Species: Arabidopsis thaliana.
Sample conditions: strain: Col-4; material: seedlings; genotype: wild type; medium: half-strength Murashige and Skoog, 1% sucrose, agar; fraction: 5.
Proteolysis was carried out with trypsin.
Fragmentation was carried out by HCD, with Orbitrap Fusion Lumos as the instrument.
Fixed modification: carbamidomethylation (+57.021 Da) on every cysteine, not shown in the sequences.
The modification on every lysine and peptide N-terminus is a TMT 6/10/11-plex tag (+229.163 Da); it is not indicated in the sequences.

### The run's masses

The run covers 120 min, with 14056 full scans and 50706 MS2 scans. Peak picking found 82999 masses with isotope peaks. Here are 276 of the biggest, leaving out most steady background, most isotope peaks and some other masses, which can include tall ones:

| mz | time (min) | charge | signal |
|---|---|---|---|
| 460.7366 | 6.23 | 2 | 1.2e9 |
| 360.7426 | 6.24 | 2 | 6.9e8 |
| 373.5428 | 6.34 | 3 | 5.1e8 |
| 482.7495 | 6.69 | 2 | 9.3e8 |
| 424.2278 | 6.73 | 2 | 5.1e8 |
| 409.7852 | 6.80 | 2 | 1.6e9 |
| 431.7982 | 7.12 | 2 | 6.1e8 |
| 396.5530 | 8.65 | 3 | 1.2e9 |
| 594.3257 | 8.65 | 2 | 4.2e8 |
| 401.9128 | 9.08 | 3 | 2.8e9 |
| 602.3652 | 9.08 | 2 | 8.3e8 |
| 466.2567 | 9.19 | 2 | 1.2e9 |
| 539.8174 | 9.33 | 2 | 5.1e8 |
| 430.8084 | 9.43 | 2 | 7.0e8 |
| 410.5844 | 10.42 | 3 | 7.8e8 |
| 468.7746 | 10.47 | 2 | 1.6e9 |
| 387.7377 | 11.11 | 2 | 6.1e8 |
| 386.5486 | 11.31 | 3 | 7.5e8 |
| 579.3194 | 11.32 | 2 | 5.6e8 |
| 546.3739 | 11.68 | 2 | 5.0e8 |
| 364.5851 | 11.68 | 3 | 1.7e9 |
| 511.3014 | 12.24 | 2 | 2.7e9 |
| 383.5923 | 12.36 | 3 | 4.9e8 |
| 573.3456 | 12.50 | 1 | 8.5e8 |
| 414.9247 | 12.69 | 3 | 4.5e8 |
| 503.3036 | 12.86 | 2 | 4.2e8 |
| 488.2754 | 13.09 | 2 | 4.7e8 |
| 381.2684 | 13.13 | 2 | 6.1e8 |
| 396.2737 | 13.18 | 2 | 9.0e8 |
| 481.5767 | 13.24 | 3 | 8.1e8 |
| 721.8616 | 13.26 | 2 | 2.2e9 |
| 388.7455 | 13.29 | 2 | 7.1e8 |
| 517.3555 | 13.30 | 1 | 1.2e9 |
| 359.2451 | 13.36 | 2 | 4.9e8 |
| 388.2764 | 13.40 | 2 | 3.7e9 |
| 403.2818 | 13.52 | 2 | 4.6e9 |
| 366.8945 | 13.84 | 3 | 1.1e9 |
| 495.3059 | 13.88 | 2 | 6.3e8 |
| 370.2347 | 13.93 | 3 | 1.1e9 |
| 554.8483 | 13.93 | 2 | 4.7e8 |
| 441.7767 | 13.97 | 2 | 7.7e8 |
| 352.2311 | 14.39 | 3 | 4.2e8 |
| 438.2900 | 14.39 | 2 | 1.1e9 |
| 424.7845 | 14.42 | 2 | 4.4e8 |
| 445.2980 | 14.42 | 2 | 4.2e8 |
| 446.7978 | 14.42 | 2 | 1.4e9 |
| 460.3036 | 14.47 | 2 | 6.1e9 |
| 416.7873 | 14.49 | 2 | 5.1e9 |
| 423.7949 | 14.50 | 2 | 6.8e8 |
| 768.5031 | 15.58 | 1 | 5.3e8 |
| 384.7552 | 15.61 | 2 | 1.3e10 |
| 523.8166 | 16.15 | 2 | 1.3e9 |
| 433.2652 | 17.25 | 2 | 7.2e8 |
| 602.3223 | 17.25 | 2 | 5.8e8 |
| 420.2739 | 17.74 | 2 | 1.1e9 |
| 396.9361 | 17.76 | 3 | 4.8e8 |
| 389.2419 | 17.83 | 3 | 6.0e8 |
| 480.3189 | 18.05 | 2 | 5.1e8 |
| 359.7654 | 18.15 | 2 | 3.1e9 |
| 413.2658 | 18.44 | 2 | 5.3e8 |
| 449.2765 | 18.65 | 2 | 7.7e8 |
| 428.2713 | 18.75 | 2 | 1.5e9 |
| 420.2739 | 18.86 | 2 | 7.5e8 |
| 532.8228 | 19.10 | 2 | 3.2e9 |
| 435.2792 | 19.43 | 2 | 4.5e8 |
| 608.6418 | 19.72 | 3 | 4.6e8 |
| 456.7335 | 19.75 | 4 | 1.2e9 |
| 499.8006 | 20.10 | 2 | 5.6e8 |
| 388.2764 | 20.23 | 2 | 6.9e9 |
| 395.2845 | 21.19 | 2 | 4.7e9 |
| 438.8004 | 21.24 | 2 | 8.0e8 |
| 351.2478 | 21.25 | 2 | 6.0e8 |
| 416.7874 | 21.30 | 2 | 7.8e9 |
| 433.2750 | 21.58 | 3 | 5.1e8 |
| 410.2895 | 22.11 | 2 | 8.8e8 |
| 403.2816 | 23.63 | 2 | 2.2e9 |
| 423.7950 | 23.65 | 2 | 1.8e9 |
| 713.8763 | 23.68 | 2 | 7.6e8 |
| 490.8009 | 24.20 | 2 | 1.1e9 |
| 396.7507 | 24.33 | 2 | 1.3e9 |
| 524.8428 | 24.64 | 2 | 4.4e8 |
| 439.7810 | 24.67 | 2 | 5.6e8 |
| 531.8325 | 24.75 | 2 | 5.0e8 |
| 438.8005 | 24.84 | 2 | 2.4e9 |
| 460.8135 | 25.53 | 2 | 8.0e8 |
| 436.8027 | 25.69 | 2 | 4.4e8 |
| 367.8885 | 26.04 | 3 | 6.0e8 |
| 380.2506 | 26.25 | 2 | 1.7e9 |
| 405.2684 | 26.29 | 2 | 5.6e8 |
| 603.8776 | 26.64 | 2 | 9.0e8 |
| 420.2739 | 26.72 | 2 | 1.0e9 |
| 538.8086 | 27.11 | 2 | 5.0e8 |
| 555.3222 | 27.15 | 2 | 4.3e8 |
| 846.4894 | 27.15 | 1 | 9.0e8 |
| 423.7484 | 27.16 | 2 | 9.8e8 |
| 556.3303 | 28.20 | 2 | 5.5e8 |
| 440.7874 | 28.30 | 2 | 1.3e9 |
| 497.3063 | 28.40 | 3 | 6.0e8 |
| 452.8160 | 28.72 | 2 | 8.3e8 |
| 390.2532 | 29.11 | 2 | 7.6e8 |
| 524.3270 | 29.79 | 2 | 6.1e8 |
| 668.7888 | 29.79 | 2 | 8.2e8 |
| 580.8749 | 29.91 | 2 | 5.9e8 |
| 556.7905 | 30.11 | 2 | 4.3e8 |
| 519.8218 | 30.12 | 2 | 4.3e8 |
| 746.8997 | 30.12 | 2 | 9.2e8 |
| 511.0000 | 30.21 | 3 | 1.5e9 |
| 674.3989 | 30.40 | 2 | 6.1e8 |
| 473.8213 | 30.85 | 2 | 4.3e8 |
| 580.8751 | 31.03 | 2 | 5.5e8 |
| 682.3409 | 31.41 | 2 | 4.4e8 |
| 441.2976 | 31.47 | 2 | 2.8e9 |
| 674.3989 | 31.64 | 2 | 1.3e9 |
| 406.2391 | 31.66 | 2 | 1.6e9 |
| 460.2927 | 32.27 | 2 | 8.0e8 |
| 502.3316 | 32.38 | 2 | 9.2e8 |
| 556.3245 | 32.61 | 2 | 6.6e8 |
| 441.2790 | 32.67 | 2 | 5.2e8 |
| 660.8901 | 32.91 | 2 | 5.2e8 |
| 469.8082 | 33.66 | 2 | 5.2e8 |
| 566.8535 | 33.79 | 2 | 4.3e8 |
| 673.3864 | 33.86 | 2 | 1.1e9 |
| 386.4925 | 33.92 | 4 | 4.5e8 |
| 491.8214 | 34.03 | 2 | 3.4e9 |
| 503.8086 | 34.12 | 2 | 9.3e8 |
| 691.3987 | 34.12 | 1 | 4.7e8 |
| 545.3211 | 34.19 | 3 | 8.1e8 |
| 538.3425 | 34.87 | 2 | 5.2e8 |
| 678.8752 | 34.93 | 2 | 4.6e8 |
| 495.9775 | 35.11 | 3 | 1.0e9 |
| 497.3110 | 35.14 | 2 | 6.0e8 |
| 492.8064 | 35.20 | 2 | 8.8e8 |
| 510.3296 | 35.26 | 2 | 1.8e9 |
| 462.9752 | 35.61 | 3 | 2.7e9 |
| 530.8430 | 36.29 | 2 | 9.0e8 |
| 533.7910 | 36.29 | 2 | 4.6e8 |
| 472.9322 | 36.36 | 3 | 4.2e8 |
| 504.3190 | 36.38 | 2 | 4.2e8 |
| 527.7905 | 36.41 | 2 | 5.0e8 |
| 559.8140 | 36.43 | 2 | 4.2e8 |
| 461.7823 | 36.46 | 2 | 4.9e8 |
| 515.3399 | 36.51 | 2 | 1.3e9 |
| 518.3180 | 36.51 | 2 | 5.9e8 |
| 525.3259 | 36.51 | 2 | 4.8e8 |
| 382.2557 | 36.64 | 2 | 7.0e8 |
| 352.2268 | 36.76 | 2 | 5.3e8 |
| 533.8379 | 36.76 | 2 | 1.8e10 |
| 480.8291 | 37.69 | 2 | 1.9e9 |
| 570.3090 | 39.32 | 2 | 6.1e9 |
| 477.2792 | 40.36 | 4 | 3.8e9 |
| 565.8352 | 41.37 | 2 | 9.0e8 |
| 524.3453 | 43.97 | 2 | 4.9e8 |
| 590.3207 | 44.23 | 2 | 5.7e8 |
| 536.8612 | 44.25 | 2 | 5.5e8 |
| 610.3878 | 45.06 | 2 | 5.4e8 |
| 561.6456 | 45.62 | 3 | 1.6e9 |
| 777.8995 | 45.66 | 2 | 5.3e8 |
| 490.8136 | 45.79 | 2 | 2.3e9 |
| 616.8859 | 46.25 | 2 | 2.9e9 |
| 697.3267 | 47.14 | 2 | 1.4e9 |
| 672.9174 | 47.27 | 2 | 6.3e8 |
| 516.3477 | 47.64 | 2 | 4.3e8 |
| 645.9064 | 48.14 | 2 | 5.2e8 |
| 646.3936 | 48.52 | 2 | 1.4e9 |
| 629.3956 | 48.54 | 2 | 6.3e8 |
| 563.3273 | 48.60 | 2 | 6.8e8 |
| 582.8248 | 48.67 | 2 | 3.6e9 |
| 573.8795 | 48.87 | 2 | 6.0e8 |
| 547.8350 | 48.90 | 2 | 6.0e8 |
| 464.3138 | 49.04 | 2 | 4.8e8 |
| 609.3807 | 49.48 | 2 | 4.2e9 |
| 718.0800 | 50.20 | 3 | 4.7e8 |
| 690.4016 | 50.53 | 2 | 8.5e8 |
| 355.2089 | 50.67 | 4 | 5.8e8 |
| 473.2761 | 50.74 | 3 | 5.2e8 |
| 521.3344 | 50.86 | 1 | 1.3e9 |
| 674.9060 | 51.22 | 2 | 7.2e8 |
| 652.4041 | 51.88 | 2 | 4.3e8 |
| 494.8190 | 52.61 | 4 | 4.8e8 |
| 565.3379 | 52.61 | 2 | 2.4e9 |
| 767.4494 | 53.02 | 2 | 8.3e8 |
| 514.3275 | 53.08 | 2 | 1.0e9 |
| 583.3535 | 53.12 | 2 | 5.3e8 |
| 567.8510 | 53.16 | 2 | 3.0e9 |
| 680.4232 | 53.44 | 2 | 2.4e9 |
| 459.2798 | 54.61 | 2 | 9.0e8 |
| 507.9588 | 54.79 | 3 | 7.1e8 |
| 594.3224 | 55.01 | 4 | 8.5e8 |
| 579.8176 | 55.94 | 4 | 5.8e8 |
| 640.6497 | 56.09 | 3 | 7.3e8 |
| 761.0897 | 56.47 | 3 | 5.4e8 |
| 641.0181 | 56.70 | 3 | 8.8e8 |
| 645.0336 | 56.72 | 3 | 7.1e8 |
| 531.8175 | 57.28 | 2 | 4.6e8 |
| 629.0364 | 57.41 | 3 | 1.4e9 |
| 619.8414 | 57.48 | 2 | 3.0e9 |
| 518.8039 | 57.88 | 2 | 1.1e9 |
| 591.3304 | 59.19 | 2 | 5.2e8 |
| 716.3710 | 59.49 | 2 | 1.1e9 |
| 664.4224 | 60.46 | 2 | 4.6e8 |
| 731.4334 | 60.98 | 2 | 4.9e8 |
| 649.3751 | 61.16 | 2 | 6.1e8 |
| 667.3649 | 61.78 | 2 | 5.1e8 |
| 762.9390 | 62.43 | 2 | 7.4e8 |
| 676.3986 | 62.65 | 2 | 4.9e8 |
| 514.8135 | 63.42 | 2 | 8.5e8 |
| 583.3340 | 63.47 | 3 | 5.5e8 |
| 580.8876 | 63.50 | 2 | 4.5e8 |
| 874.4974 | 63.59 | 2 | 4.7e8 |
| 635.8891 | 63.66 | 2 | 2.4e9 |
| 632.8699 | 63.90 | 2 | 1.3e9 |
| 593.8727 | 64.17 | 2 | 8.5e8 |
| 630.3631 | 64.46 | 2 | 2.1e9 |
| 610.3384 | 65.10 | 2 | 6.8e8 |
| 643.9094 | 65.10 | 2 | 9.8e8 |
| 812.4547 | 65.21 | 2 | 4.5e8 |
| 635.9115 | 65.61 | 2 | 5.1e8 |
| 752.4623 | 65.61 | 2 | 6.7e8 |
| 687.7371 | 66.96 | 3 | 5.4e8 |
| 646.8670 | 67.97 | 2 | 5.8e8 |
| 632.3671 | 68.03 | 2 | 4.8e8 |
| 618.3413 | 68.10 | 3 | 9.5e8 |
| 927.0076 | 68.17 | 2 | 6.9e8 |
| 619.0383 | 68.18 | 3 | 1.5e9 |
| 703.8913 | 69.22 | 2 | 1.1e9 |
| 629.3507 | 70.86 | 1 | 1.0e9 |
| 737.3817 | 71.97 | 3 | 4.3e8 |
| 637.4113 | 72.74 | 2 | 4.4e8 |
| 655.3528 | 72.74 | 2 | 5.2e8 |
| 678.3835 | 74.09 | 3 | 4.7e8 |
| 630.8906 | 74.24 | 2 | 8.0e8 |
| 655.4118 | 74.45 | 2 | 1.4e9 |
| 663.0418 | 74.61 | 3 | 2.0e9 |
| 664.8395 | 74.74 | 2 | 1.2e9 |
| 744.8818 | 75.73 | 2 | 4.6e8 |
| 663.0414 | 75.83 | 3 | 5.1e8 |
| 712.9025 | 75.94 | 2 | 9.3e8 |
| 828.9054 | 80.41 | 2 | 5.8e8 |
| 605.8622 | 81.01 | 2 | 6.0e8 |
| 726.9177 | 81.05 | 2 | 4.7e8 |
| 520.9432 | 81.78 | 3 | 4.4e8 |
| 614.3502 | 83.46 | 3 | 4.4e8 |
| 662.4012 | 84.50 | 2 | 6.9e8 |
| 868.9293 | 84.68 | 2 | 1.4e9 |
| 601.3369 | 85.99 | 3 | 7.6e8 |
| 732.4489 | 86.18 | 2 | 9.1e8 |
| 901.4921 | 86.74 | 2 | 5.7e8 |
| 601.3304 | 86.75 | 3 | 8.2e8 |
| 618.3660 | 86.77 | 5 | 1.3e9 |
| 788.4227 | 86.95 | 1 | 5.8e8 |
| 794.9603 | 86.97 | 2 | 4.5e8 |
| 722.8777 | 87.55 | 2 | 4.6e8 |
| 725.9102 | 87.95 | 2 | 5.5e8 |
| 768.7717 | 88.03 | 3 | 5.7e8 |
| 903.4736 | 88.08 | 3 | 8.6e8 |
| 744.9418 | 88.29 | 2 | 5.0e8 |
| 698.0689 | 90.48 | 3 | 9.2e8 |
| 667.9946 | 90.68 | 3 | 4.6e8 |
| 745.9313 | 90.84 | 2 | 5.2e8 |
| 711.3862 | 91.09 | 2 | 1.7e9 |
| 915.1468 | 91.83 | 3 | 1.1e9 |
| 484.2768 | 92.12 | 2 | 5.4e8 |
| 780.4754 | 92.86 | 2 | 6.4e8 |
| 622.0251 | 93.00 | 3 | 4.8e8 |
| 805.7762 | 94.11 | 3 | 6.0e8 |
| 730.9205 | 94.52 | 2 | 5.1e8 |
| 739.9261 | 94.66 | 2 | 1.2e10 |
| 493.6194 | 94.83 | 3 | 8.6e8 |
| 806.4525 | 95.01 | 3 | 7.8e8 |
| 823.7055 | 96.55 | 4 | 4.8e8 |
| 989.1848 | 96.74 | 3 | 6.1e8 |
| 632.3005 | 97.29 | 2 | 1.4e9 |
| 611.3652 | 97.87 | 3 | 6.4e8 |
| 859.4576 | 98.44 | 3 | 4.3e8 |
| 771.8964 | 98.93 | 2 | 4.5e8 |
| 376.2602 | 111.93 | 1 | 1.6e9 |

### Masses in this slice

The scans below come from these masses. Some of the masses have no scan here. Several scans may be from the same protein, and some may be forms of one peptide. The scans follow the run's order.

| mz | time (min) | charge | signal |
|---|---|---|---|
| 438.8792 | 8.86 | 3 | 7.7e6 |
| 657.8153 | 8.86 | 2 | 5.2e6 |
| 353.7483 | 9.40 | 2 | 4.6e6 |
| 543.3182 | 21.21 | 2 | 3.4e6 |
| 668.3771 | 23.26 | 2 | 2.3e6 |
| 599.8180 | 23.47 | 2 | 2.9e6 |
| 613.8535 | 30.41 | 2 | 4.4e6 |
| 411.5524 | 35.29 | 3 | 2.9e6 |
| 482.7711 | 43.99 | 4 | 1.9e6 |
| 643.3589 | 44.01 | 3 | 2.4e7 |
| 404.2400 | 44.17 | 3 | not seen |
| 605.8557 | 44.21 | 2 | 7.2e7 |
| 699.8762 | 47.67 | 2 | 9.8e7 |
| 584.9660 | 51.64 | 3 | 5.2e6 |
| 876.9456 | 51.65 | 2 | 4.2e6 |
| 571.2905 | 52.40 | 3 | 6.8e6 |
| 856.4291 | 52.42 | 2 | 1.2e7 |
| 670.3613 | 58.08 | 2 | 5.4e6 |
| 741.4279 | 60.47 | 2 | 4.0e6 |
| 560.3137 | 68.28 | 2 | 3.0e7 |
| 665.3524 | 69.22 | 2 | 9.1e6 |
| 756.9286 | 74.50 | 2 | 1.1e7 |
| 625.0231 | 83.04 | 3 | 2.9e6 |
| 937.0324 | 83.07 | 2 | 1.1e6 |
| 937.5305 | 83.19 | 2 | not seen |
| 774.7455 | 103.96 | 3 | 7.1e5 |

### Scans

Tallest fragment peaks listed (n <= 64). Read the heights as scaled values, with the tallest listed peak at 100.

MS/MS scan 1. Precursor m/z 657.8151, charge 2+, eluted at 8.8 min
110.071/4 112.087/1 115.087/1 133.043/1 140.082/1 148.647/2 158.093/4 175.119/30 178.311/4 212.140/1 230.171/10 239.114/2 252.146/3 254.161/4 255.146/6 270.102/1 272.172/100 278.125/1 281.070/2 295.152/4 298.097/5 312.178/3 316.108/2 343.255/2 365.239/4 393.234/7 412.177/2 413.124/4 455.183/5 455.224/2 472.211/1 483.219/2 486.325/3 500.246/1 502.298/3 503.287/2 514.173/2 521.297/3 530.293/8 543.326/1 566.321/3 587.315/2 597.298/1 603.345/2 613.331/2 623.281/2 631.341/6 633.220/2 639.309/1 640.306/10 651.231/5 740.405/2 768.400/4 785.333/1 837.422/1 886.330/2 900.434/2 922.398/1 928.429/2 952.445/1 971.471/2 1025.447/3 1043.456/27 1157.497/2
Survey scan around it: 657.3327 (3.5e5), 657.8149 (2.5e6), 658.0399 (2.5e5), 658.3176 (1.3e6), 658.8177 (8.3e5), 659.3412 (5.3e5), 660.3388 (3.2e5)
Assignments: {"110.071": "imm(H)", "112.087": "imm(R-NH3)", "133.043": "imm(C(cam))", "158.093": "y1-NH3", "175.119": "y1", "230.171": "whole tag", "239.114": "internal HT", "254.161": "y2-H2O", "255.146": "y2-NH3", "270.102": "internal HC-CO", "272.172": "y2", "298.097": "internal HC", "365.239": "a1", "393.234": "b1", "413.124": "internal HCD", "502.298": "a2", "514.173": "internal THCD", "530.293": "b2", "603.345": "a3", "613.331": "b3-H2O", "631.341": "b3", "740.405": "a4", "768.400": "b4", "785.333": "y6", "900.434": "a5", "922.398": "y7", "928.429": "b5", "1025.447": "b6-H2O", "1043.456": "b6"}
Likeliest peptide: YHTHCDPR [confident, 99%]

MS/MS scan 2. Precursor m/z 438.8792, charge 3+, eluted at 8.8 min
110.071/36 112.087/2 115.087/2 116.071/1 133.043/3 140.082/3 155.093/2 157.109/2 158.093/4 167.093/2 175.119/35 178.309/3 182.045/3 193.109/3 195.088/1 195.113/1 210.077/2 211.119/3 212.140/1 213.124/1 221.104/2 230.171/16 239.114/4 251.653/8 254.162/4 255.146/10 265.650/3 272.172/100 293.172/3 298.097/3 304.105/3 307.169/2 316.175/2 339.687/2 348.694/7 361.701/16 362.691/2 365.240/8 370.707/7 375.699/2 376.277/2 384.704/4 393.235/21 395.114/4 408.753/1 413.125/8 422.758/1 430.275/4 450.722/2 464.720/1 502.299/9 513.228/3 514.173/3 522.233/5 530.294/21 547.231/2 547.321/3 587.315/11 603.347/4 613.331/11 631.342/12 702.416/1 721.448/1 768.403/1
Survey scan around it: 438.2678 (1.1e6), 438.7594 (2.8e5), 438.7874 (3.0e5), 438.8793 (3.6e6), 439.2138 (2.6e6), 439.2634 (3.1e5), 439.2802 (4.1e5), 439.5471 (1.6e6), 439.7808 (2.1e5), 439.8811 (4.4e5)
The same neutral mass as scan 1, at another charge and at about the same time. The peaks in common include that scan's b1, b2, b3, b4, y1 and y2.
Assignments: {"110.071": "imm(H)", "112.087": "imm(R-NH3)", "133.043": "imm(C(cam))", "157.109": "y1-H2O", "158.093": "y1-NH3", "175.119": "y1", "211.119": "internal HT-CO", "221.104": "internal HT-H2O", "230.171": "whole tag", "239.114": "internal HT", "254.162": "y2-H2O", "255.146": "y2-NH3", "265.650": "b2++", "272.172": "y2", "298.097": "internal HC", "307.169": "b3-H2O++", "316.175": "b3++", "365.240": "a1", "375.699": "b4-H2O++", "384.704": "b4++", "393.235": "b1", "413.125": "internal HCD", "464.720": "b5++", "502.299": "a2", "513.228": "b6-H2O++", "514.173": "internal THCD", "522.233": "b6++", "530.294": "b2", "547.231": "y4", "603.347": "a3", "613.331": "b3-H2O", "631.342": "b3", "768.403": "b4"}
Likeliest peptide: YHTHCDPR [confident, 99%]

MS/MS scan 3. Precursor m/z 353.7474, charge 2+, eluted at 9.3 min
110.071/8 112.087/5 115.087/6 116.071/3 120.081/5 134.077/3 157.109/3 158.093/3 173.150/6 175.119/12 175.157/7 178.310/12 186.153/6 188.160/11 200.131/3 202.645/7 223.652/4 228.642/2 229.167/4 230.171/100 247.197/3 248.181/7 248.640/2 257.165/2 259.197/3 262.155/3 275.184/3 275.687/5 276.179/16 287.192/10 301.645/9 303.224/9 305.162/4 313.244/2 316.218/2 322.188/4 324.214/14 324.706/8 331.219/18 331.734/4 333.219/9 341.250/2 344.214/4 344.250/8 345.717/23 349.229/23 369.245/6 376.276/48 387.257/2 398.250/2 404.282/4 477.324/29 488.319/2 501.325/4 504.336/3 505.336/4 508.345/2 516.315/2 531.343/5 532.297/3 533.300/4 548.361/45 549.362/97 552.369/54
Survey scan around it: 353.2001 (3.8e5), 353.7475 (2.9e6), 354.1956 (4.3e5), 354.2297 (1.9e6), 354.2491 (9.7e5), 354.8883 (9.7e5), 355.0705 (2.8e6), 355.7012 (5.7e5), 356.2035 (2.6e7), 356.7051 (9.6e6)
Assignments: none made
Likeliest peptide: none found

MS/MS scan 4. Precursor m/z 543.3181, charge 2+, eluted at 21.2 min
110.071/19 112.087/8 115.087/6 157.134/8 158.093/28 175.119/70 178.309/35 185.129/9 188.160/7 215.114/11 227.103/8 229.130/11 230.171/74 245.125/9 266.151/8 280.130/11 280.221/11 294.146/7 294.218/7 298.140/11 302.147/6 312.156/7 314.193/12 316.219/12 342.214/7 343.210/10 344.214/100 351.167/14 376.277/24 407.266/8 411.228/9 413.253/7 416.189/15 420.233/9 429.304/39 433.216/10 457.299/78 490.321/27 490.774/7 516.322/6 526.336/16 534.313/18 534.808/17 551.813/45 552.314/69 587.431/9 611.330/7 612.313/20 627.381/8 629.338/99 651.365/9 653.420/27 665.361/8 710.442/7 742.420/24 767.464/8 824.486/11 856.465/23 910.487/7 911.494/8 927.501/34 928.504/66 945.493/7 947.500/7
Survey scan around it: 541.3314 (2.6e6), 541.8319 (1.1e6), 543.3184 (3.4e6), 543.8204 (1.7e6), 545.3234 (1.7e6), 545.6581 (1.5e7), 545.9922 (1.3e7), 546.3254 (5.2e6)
Assignments: {"112.087": "imm(R-NH3)", "158.093": "y1-NH3", "175.119": "y1", "230.171": "whole tag", "245.125": "y2-NH3", "302.147": "y3-NH3", "316.219": "a1", "344.214": "b1", "416.189": "y5-NH3", "429.304": "a2", "433.216": "y5", "457.299": "b2", "534.313": "precursor-H2O++", "534.808": "precursor-NH3++", "611.330": "y7-H2O", "612.313": "y7-NH3", "629.338": "y7", "653.420": "b4", "710.442": "b5", "742.420": "y8", "767.464": "b6", "824.486": "b7"}
Likeliest peptide: NIPVGGGSR [confident, 99%]

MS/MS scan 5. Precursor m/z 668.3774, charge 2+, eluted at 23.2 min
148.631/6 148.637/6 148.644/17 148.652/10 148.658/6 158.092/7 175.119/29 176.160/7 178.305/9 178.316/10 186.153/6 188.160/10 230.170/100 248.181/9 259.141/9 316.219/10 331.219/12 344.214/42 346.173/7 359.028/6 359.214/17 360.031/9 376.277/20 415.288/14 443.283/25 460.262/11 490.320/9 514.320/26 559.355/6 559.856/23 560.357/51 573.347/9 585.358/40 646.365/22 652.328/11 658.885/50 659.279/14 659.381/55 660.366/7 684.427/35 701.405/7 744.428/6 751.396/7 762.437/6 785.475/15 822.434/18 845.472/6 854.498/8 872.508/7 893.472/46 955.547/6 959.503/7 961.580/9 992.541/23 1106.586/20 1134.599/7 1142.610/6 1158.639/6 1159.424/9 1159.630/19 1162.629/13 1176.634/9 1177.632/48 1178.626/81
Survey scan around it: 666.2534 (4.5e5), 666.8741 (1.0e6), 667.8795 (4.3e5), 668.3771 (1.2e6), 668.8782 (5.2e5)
Assignments: {"158.092": "y1-NH3", "175.119": "y1", "230.170": "whole tag", "259.141": "y2-NH3", "316.219": "a1", "344.214": "b1", "346.173": "y3-NH3", "415.288": "a2", "443.283": "b2", "514.320": "b3", "585.358": "b4", "652.328": "y6", "684.427": "b5", "751.396": "y7", "785.475": "b6", "822.434": "y8", "854.498": "b7-H2O", "872.508": "b7", "893.472": "y9", "955.547": "b8-H2O", "992.541": "y10"}
Likeliest peptide: NVAAVTSTSTR [confident, 99%]

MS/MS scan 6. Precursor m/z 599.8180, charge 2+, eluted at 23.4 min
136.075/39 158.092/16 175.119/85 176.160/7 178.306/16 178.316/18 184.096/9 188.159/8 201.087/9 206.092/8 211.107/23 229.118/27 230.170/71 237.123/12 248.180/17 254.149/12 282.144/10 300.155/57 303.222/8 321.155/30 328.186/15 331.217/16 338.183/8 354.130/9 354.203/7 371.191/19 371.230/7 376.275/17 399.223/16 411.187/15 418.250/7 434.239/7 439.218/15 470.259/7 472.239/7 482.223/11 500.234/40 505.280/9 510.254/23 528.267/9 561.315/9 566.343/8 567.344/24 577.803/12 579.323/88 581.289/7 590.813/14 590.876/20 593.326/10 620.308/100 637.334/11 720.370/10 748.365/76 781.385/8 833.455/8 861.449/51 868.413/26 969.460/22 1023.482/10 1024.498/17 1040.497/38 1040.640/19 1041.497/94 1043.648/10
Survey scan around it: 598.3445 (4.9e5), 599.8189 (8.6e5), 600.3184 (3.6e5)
Assignments: {"136.075": "imm(Y)", "158.092": "y1-NH3", "175.119": "y1", "230.170": "whole tag", "303.222": "a1", "321.155": "y2-NH3", "331.217": "b1", "338.183": "y2", "418.250": "b2", "434.239": "y3-NH3", "505.280": "b3", "561.315": "y4-H2O", "579.323": "y4", "590.813": "precursor-H2O++", "620.308": "b4", "720.370": "a5", "748.365": "b5", "781.385": "y6", "833.455": "a6", "861.449": "b6", "868.413": "y7"}
Likeliest peptide: TSSDQLYR [confident, 99%]

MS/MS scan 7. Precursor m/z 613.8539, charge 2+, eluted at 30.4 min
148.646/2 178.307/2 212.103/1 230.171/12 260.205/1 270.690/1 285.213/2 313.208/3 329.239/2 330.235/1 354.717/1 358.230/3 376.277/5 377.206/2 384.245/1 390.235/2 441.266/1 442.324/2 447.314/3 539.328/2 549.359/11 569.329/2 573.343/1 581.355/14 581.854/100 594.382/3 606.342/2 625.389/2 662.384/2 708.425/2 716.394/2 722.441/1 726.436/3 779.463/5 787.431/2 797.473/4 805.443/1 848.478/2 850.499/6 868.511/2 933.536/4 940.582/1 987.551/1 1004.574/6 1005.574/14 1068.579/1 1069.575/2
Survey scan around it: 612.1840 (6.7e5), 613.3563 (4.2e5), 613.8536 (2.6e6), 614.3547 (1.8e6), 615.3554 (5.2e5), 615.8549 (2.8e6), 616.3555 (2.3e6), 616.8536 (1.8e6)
Assignments: {"230.171": "whole tag", "376.277": "y1", "377.206": "b1", "384.245": "b2-CH4SO", "390.235": "y5++", "441.266": "b3-CH4SO", "447.314": "y2", "569.329": "b4-CH4SO", "581.854": "precursor-CH4SO++", "594.382": "y3", "716.394": "b5-CH4SO", "722.441": "y4", "779.463": "y5", "787.431": "b6-CH4SO", "850.499": "y6"}
Likeliest peptide: M[Oxidation]AGQFAK [probable, 90%]

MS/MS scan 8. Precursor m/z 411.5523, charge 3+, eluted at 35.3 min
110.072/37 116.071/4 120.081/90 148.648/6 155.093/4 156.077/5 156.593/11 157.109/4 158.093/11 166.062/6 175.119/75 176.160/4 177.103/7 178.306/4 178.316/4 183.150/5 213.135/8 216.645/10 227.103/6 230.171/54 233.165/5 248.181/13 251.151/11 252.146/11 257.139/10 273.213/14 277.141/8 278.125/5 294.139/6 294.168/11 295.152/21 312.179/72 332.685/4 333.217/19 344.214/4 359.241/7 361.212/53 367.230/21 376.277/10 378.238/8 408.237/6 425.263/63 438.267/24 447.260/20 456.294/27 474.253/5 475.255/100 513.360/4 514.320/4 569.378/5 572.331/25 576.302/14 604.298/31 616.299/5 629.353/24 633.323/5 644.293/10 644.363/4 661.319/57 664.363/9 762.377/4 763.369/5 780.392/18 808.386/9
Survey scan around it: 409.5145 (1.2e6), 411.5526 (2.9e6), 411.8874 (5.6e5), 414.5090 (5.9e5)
Assignments: {"110.072": "imm(H)", "120.081": "imm(F)", "156.593": "y2++", "157.109": "y1-H2O", "158.093": "y1-NH3", "175.119": "y1", "213.135": "y3++", "230.171": "whole tag", "251.151": "internal IH", "294.168": "y2-H2O", "295.152": "y2-NH3", "312.179": "y2", "333.217": "a1", "361.212": "b1", "408.237": "y3-NH3", "425.263": "y3", "447.260": "a2", "475.255": "b2", "572.331": "y4", "576.302": "a3", "604.298": "b3", "629.353": "y5", "633.323": "a4", "644.293": "b4-NH3", "661.319": "b4", "780.392": "a5", "808.386": "b5"}
Likeliest peptide: MNEGFIHR [confident, 99%]

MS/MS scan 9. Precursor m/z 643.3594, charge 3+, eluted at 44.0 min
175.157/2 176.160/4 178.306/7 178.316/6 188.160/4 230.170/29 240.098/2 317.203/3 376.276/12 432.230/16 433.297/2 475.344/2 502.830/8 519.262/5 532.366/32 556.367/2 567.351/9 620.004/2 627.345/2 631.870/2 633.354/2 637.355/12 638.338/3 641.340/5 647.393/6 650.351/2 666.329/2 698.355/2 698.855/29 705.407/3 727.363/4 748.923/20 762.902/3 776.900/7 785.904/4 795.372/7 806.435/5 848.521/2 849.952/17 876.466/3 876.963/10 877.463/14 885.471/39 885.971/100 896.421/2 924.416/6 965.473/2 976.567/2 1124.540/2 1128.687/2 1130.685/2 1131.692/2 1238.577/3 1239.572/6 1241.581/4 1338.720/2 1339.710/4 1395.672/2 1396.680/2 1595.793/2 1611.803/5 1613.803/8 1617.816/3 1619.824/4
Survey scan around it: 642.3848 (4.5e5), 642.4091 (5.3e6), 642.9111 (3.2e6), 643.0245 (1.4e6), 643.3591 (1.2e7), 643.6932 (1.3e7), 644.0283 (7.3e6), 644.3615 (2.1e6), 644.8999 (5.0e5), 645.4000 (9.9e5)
Assignments: {"230.170": "whole tag", "317.203": "b1", "376.276": "y1", "432.230": "b2", "475.344": "y2", "502.830": "y5++", "519.262": "b3", "532.366": "y3", "567.351": "y6++", "631.870": "y7++", "637.355": "precursor-H2O+++", "638.338": "a4", "641.340": "b7++", "647.393": "y4", "666.329": "b4", "698.855": "b8++", "705.407": "y8++", "727.363": "b9++", "748.923": "y9++", "776.900": "b10++", "795.372": "b5", "806.435": "y10++", "896.421": "a6", "924.416": "b6"}
Likeliest peptide: SDSFEEKDGVK [confident, 99%]

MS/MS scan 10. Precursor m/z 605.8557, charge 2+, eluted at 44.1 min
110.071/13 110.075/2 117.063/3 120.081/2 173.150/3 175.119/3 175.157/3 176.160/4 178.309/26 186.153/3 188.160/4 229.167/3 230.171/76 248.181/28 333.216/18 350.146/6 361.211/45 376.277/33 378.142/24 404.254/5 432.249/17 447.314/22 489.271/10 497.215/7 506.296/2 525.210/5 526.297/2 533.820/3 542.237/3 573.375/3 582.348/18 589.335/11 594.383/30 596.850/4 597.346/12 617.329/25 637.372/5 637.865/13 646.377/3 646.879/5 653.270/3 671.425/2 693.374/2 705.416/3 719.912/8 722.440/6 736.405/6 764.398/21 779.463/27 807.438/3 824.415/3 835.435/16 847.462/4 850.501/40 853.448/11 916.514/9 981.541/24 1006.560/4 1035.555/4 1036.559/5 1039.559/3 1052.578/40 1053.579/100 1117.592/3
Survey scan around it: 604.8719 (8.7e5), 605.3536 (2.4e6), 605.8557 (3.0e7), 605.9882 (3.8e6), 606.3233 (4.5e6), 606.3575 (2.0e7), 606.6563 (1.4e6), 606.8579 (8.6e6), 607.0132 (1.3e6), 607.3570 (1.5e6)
Compared with scan 7, this peptide measures about 16.00 Da lighter. Recurring here: scan 7's y1, y2, y3, y4, y5 and y6. Moved by the same mass: scan 7's b1 to 361.211.
Assignments: {"120.081": "imm(F)", "230.171": "whole tag", "333.216": "a1", "361.211": "b1", "376.277": "y1", "404.254": "a2", "432.249": "b2", "447.314": "y2", "489.271": "b3", "589.335": "a4", "594.383": "y3", "596.850": "precursor-H2O++", "597.346": "precursor-NH3++", "617.329": "b4", "705.416": "y4-NH3", "722.440": "y4", "736.405": "a5", "764.398": "b5", "779.463": "y5", "807.438": "a6", "835.435": "b6", "850.501": "y6"}
Likeliest peptide: MAGQFAK [confident, 99%]

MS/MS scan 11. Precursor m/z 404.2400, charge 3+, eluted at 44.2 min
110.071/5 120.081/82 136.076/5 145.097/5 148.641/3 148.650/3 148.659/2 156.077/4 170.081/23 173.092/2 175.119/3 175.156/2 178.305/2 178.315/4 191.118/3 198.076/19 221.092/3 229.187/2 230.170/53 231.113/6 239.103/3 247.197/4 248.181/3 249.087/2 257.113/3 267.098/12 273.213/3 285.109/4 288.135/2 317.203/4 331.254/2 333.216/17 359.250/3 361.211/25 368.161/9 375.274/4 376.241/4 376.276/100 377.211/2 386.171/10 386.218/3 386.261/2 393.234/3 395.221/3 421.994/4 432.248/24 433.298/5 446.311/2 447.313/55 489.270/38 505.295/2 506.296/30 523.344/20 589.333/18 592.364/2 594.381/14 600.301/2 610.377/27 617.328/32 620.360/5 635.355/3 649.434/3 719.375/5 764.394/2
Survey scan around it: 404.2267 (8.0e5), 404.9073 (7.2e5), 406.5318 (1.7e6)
Same neutral mass as scan 10, in a different charge state and at about the same time. Shared peaks include scan 10's b1, b2, b3, b4, b5, y1, y2 and y3.
Assignments: {"120.081": "imm(F)", "230.170": "whole tag", "333.216": "a1", "359.250": "y1-NH3", "361.211": "b1", "376.276": "y1", "432.248": "b2", "447.313": "y2", "489.270": "b3", "589.333": "a4", "594.381": "y3", "600.301": "b4-NH3", "617.328": "b4", "764.394": "b5"}
Likeliest peptide: MAGQFAK [confident, 99%]

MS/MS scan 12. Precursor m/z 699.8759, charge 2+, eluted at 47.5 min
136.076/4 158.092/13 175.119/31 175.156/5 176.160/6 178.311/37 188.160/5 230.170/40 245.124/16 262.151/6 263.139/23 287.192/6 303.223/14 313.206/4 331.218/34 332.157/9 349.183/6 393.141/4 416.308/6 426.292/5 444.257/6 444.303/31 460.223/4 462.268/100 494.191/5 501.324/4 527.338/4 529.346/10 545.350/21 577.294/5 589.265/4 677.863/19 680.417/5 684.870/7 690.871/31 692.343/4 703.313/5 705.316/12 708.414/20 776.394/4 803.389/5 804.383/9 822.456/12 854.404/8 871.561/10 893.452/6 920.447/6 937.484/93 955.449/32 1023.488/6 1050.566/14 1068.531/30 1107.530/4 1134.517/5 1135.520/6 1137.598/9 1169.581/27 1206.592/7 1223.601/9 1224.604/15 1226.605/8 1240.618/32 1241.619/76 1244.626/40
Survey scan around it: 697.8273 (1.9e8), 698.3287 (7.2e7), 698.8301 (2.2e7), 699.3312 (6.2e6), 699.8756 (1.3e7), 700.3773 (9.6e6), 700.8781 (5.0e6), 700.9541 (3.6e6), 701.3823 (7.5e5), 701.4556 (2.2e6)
Assignments: {"136.076": "imm(Y)", "158.092": "y1-NH3", "175.119": "y1", "230.170": "whole tag", "245.124": "y2-NH3", "262.151": "y2", "303.223": "a1", "331.218": "b1", "332.157": "y3-NH3", "349.183": "y3", "393.141": "internal YND", "416.308": "a2", "426.292": "b2-H2O", "444.257": "y4-H2O", "444.303": "b2", "462.268": "y4", "494.191": "internal TYND", "527.338": "b3-H2O", "545.350": "b3", "577.294": "y5", "680.417": "a4", "690.871": "precursor-H2O++", "708.414": "b4", "822.456": "b5", "854.404": "y7", "937.484": "b6", "955.449": "y8", "1050.566": "b7", "1068.531": "y9", "1137.598": "b8"}
Likeliest peptide: TITYNDLSSR [confident, 99%]

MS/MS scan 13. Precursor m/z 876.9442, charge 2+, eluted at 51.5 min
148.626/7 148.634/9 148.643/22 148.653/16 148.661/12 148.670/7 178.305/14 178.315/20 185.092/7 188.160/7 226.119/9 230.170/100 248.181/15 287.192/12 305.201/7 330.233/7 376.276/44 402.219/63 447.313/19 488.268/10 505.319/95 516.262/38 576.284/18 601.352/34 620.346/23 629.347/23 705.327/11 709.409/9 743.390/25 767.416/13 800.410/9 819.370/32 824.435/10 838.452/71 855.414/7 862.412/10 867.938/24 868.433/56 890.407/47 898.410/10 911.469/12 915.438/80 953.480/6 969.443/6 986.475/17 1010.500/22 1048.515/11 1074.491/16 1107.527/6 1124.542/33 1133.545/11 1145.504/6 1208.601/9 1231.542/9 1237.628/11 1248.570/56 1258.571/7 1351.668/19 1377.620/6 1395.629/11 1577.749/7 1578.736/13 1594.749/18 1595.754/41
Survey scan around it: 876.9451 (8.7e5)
Assignments: {"230.170": "whole tag", "287.192": "b1", "376.276": "y1", "402.219": "b2", "488.268": "a3", "505.319": "y2", "516.262": "b3", "601.352": "a4", "620.346": "y3", "629.347": "b4", "743.390": "b5", "767.416": "y4", "800.410": "b6", "838.452": "y5", "867.938": "precursor-H2O++", "868.433": "precursor-NH3++", "898.410": "b7-NH3", "915.438": "b7", "953.480": "y6", "969.443": "b8-NH3", "986.475": "b8", "1010.500": "y7", "1107.527": "y8-NH3", "1124.542": "y8", "1133.545": "b9", "1231.542": "b10-NH3", "1237.628": "y9", "1248.570": "b10", "1351.668": "y10", "1377.620": "b11"}
Likeliest peptide: GDNINGDAFDEK [confident, 99%]

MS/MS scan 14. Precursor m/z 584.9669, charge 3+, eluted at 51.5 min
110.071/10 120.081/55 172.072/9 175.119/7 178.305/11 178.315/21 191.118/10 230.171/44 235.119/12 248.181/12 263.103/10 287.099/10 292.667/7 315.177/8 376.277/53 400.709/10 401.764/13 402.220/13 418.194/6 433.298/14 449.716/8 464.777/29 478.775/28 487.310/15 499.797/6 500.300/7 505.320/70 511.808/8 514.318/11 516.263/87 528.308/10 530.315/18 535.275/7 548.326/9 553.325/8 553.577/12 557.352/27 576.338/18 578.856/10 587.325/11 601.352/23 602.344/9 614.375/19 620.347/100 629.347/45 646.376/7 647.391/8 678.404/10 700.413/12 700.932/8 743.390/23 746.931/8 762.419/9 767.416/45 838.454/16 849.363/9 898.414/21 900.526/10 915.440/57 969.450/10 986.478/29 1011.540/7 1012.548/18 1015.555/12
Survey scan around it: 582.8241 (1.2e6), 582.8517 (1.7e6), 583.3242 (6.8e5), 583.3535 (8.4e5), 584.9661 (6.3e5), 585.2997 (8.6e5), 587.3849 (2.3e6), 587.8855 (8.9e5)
Same neutral mass as scan 13, at another charge and at about the same time. Shared peaks include scan 13's b5, b7, b8, y1, y2, y3, y4 and y5.
Assignments: {"120.081": "imm(F)", "172.072": "internal NG", "230.171": "whole tag", "263.103": "internal FD", "287.099": "internal NGD", "376.277": "y1", "402.220": "b2", "487.310": "y2-H2O", "505.320": "y2", "516.263": "b3", "601.352": "a4", "620.347": "y3", "629.347": "b4", "743.390": "b5", "767.416": "y4", "838.454": "y5", "898.414": "b7-NH3", "915.440": "b7", "969.450": "b8-NH3", "986.478": "b8"}
Likeliest peptide: GDNINGDAFDEK [confident, 99%]
Probably co-isolated: VIDPHTVDVDGK (3+), giving y2 433.298, y3 548.326, b3 557.352, y4 647.391, y5 762.419

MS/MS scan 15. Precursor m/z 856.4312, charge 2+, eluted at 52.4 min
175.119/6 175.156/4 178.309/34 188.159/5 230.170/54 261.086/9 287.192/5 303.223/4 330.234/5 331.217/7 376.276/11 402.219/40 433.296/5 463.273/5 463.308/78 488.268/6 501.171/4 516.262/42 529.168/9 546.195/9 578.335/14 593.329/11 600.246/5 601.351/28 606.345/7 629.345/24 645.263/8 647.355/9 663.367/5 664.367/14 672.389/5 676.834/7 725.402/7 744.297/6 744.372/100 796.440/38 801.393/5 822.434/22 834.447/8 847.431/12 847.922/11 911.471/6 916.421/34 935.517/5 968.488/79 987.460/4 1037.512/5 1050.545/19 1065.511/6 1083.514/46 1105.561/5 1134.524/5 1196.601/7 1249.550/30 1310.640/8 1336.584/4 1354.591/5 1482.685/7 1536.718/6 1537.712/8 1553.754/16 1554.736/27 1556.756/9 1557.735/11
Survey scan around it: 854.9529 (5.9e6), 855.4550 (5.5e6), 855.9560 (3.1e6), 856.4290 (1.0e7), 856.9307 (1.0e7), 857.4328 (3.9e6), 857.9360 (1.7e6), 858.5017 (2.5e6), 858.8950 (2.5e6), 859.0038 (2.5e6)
Assignments: {"230.170": "whole tag", "287.192": "b1", "376.276": "y1", "402.219": "b2", "463.308": "y2", "488.268": "a3", "516.262": "b3", "578.335": "y3", "601.351": "a4", "629.345": "b4", "725.402": "y4", "744.372": "b5", "796.440": "y5", "801.393": "b6", "847.431": "precursor-H2O++", "847.922": "precursor-NH3++", "911.471": "y6", "916.421": "b7", "968.488": "y7", "987.460": "b8", "1065.511": "y8-H2O", "1083.514": "y8", "1134.524": "b9", "1196.601": "y9", "1249.550": "b10", "1310.640": "y10", "1336.584": "b11"}
Likeliest peptide: GDNIN[Deamidated]GDAFDSK [confident, 99%]

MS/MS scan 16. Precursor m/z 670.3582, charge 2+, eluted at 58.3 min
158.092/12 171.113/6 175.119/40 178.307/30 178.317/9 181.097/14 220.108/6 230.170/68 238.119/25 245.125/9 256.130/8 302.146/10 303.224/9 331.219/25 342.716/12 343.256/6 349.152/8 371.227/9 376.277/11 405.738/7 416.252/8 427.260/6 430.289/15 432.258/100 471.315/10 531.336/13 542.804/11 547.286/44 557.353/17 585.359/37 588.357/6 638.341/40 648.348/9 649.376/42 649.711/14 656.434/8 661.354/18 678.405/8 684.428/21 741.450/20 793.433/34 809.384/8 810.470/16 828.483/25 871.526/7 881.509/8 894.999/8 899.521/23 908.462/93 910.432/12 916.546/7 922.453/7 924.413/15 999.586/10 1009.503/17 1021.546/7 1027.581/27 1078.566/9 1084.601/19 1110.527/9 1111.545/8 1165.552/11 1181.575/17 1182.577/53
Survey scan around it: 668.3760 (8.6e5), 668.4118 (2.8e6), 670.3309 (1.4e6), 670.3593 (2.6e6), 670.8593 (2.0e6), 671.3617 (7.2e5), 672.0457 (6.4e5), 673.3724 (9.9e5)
Assignments: {"158.092": "y1-NH3", "175.119": "y1", "230.170": "whole tag", "245.125": "y2-NH3", "302.146": "y3-NH3", "303.224": "a1", "331.219": "b1", "430.289": "b2", "432.258": "y4", "531.336": "b3", "547.286": "y5", "661.354": "precursor-H2O++", "678.405": "b4", "793.433": "b5", "809.384": "y7", "908.462": "b6", "910.432": "y8", "1009.503": "y9", "1021.546": "b7", "1078.566": "b8"}
Likeliest peptide: TVTFDDLGSR [confident, 99%]

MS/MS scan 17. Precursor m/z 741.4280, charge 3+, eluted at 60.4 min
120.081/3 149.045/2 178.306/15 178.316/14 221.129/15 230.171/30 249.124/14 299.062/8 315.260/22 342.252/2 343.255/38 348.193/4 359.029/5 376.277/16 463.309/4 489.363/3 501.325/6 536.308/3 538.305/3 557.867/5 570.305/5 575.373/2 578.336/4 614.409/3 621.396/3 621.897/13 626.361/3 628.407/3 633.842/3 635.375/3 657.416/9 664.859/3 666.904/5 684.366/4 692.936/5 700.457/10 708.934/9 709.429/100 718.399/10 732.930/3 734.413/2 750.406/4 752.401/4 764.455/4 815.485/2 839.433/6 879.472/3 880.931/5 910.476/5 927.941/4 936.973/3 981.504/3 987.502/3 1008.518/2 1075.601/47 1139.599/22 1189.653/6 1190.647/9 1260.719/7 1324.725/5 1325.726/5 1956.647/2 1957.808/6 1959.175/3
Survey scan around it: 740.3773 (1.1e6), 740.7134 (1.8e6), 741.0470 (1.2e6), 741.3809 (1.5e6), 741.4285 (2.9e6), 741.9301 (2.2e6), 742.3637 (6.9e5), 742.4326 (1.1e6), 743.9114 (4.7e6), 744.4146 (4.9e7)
Assignments: none made
Likeliest peptide: unidentified

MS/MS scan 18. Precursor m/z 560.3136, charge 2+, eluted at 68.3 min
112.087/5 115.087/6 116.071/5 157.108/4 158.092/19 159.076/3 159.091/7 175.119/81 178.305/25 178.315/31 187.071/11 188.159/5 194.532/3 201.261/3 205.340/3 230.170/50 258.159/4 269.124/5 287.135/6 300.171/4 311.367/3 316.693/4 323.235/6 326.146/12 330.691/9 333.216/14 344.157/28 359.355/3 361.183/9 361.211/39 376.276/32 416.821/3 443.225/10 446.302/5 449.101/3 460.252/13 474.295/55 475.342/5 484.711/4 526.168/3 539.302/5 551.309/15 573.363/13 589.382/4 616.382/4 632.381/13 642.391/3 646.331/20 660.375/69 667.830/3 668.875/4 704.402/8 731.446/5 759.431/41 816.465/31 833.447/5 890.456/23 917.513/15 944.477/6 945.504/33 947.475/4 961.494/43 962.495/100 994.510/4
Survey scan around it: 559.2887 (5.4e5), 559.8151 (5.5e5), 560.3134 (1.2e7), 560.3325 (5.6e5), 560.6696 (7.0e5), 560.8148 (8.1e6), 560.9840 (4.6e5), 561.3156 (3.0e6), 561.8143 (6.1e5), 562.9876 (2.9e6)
Assignments: {"112.087": "imm(R-NH3)", "157.108": "y1-H2O", "158.092": "y1-NH3", "159.076": "internal GE-CO", "159.091": "imm(W)", "175.119": "y1", "187.071": "internal GE", "230.170": "whole tag", "287.135": "y2-NH3", "300.171": "internal IW", "333.216": "a1", "344.157": "y3-NH3", "361.183": "y3", "361.211": "b1", "443.225": "y4-NH3", "446.302": "a2", "460.252": "y4", "474.295": "b2", "551.309": "precursor-H2O++", "632.381": "a3", "646.331": "y5", "660.375": "b3", "816.465": "b5", "917.513": "a6", "945.504": "b6"}
Likeliest peptide: MIWVGER [likely, 70%]; or MLWVGER [unlikely, 30%]
The sequence fits with Ile and with Leu.

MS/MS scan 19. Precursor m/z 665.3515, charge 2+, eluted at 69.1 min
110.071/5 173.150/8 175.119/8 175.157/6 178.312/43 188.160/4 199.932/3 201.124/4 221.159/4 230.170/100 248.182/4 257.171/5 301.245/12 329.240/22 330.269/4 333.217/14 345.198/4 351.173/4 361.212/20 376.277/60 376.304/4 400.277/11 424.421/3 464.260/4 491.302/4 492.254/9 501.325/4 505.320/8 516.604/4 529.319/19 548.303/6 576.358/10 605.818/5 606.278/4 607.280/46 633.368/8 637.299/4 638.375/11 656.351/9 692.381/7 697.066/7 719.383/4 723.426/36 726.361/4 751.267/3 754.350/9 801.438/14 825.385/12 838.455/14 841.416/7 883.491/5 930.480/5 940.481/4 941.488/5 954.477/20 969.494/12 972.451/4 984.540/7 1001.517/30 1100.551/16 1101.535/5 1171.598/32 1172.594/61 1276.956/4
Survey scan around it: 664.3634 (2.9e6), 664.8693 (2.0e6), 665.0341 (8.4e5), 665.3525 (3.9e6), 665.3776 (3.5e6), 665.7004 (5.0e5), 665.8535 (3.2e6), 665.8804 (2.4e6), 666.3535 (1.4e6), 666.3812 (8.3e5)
Assignments: {"230.170": "whole tag", "333.217": "a1", "361.212": "b1", "376.277": "y1", "464.260": "a2", "492.254": "b2", "505.320": "y2", "576.358": "y3", "607.280": "b3", "656.351": "precursor-H2O++", "723.426": "y4", "754.350": "b4", "825.385": "b5", "838.455": "y5", "969.494": "y6"}
Likeliest peptide: MMDFAEK [confident, 99%]
Probably co-isolated: VAEYFDK (2+), giving b2 400.277, y2 491.302, b3 529.319, y3 638.375, b4 692.381, y4 801.438, y5 930.480, b6 954.477, y6 1001.517

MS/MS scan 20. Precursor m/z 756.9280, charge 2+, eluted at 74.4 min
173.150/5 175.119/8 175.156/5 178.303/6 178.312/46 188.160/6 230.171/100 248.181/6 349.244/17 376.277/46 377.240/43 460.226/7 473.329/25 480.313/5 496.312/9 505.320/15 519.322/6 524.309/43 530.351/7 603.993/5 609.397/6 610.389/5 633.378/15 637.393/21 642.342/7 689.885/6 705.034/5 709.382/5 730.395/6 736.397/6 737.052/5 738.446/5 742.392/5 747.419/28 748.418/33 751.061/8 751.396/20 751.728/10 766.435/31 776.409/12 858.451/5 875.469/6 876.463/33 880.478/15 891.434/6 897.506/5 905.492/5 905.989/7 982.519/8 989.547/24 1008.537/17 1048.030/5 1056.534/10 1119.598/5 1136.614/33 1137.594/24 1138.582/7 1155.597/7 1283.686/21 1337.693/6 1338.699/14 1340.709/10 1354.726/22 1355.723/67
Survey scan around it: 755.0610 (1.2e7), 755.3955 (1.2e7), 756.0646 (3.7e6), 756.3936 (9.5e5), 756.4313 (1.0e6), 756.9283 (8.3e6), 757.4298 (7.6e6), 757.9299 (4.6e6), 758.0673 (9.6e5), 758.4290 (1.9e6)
Assignments: {"230.171": "whole tag", "349.244": "a1", "376.277": "y1", "377.240": "b1", "496.312": "a2", "505.320": "y2", "524.309": "b2", "609.397": "a3", "633.378": "y3", "637.393": "b3", "730.395": "y4-NH3", "738.446": "a4", "747.419": "y4", "748.418": "precursor-NH3++", "766.435": "b4", "858.451": "y5-H2O", "876.463": "y5", "880.478": "b5", "989.547": "y6", "1008.537": "b6", "1119.598": "y7-NH3", "1136.614": "y7"}
Likeliest peptide: FFLENQEK [confident, 99%]

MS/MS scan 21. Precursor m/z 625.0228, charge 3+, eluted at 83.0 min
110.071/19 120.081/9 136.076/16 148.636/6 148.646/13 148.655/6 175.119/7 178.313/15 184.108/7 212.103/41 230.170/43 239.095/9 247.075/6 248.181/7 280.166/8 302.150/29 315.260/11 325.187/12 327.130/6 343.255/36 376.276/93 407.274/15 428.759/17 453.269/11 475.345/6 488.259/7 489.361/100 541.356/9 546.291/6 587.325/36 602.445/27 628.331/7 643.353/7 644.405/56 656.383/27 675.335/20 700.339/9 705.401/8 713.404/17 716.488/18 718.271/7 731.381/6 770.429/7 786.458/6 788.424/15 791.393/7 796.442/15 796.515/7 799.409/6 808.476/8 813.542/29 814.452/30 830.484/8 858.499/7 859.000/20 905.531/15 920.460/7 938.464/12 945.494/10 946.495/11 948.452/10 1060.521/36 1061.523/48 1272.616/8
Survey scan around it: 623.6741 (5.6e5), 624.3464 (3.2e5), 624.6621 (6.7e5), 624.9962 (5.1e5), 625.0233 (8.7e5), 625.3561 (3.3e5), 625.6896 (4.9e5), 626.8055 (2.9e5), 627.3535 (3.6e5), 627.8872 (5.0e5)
Assignments: {"184.108": "internal PN-CO", "212.103": "internal PN", "230.170": "whole tag", "247.075": "internal MD", "315.260": "a1", "325.187": "internal PNI", "327.130": "internal DPN", "343.255": "b1", "376.276": "y1", "407.274": "y5++", "489.361": "y2", "541.356": "b3", "602.445": "y3", "656.383": "b4", "713.404": "b5", "716.488": "y4", "786.458": "a6", "796.442": "b6-H2O", "796.515": "y5-NH3", "813.542": "y5", "814.452": "b6", "945.494": "b7", "946.495": "b7 isotope", "1060.521": "b8"}
Likeliest peptide: LPTDGTMDPNILK [confident, 99%]

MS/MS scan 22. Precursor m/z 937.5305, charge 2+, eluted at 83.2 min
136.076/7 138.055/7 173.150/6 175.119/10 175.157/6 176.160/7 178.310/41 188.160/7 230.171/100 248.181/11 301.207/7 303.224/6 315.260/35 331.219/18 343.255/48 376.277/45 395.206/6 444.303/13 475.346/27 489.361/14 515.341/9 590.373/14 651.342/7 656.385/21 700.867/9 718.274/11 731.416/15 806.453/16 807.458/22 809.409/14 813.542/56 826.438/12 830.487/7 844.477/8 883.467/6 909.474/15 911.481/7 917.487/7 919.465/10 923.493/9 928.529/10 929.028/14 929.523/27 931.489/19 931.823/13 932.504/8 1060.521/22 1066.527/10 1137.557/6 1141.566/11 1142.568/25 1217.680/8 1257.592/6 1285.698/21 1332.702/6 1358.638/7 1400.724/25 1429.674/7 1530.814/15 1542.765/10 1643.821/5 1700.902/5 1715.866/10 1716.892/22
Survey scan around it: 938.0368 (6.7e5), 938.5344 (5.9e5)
Assignments: {"230.171": "whole tag", "315.260": "a1", "343.255": "b1", "376.277": "y1", "489.361": "y2", "656.385": "b4", "813.542": "y5", "1060.521": "b8", "1217.680": "y9", "1332.702": "y10", "1530.814": "y12"}
Likeliest peptide: LPTDGTMDPNILK as its M+1 isotope [confident, 99%]

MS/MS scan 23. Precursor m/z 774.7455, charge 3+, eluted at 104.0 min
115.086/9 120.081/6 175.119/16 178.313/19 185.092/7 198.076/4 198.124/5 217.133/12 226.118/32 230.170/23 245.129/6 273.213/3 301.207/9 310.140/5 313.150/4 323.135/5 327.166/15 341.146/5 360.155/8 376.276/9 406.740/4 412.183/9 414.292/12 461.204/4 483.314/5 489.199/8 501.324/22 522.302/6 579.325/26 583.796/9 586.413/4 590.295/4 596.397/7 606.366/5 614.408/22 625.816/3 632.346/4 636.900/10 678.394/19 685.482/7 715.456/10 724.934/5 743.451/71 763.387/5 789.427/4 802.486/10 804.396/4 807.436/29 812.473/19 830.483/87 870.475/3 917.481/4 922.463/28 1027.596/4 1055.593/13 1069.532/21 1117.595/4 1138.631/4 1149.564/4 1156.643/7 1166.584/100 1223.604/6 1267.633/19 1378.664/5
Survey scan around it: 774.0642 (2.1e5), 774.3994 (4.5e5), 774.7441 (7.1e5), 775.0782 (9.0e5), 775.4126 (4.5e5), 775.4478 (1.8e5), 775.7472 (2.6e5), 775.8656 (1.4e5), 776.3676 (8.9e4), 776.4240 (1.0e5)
Assignments: {"120.081": "imm(F)", "175.119": "y1", "185.092": "internal SP", "198.124": "internal PQ-CO", "217.133": "internal PF-CO", "226.118": "internal PQ", "230.170": "whole tag", "245.129": "internal PF", "273.213": "a1", "301.207": "b1", "313.150": "internal SPQ", "327.166": "internal PQT", "360.155": "internal PFD", "414.292": "b2", "461.204": "internal TPFD", "483.314": "b3-H2O", "489.199": "internal PFDE", "501.324": "b3", "522.302": "y4", "579.325": "y5", "583.796": "y10++", "586.413": "a4", "596.397": "b4-H2O", "614.408": "b4", "678.394": "y6", "715.456": "a5", "743.451": "b5", "789.427": "y7-H2O", "802.486": "a6", "807.436": "y7", "812.473": "b6-H2O", "830.483": "b6", "922.463": "y8", "1027.596": "a8", "1055.593": "b8", "1069.532": "y9", "1138.631": "b9-H2O", "1149.564": "y10-NH3", "1156.643": "b9", "1166.584": "y10", "1267.633": "y11", "1378.664": "y12-NH3"}
Likeliest peptide: AISLESPQTPFDEVGSFLR [confident, 99%]

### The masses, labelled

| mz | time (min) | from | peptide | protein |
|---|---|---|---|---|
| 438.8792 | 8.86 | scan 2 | YHTHCDPR | DHS2 (or a close relative) |
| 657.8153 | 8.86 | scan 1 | YHTHCDPR | DHS2 (or a close relative) |
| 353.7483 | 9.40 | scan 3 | unknown | - |
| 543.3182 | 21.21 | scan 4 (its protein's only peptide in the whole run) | NIPVGGGSR | DOF4.6 (rests on one peptide) |
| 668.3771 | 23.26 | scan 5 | NVAAVTSTSTR | RUS6 |
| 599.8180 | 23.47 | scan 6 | TSSDQLYR | TRAPPC8 |
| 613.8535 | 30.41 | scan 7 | M[Oxidation]AGQFAK | DHS2 (or a close relative) |
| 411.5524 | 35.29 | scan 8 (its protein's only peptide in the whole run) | MNEGFIHR | PYRD (rests on one peptide) |
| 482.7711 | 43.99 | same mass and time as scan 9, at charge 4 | SDSFEEKDGVK | a variant or close relative of DHS2 |
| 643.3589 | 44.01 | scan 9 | SDSFEEKDGVK | a variant or close relative of DHS2 |
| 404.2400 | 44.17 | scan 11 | MAGQFAK | DHS2 (or a close relative) |
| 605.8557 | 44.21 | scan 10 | MAGQFAK | DHS2 (or a close relative) |
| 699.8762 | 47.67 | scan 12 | TITYNDLSSR | DHS2 |
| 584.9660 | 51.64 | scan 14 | GDNINGDAFDEK | DHS2 |
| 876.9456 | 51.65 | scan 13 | GDNINGDAFDEK | DHS2 |
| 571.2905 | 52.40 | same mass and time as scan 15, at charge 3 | GDNIN[Deamidated]GDAFDSK | a variant or close relative of DHS2 |
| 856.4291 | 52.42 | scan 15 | GDNIN[Deamidated]GDAFDSK | a variant or close relative of DHS2 |
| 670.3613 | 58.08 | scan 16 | TVTFDDLGSR | a variant or close relative of DHS2 |
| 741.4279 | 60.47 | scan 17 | unknown | - |
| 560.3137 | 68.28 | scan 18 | MIWVGER (I or L uncertain) | DHS2 |
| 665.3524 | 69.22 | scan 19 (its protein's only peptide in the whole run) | MMDFAEK | ZHD5 (rests on one peptide) |
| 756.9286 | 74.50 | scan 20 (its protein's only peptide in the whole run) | FFLENQEK | At3g51890 (rests on one peptide) |
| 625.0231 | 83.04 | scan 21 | LPTDGTMDPNILK | TRAPPC8 |
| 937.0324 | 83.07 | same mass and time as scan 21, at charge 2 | LPTDGTMDPNILK | TRAPPC8 |
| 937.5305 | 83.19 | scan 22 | LPTDGTMDPNILK as its M+1 isotope | TRAPPC8 |
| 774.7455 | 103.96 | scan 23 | AISLESPQTPFDEVGSFLR | RUS6 |

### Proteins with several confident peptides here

- Scans 1, 2, 7, 9, 10, 11, 12, 13, 14, 15, 16 and 18: 8 peptides of Phospho-2-dehydro-3-deoxyheptonate aldolase 2, chloroplastic (DHS2, Q00218) or of its close relatives.
- Scans 5 and 23: 2 peptides of Protein root UVB sensitive 6 (RUS6, Q93YU2). These scans cover residues 91-109 and 235-245 of its 497 residues.
- Scans 6, 21 and 22: 2 peptides of Tetratricopeptide repeat (TPR)-like superfamily protein (TRAPPC8, F4KCR0). These scans cover residues 59-66 and 179-191 of its 1272 residues.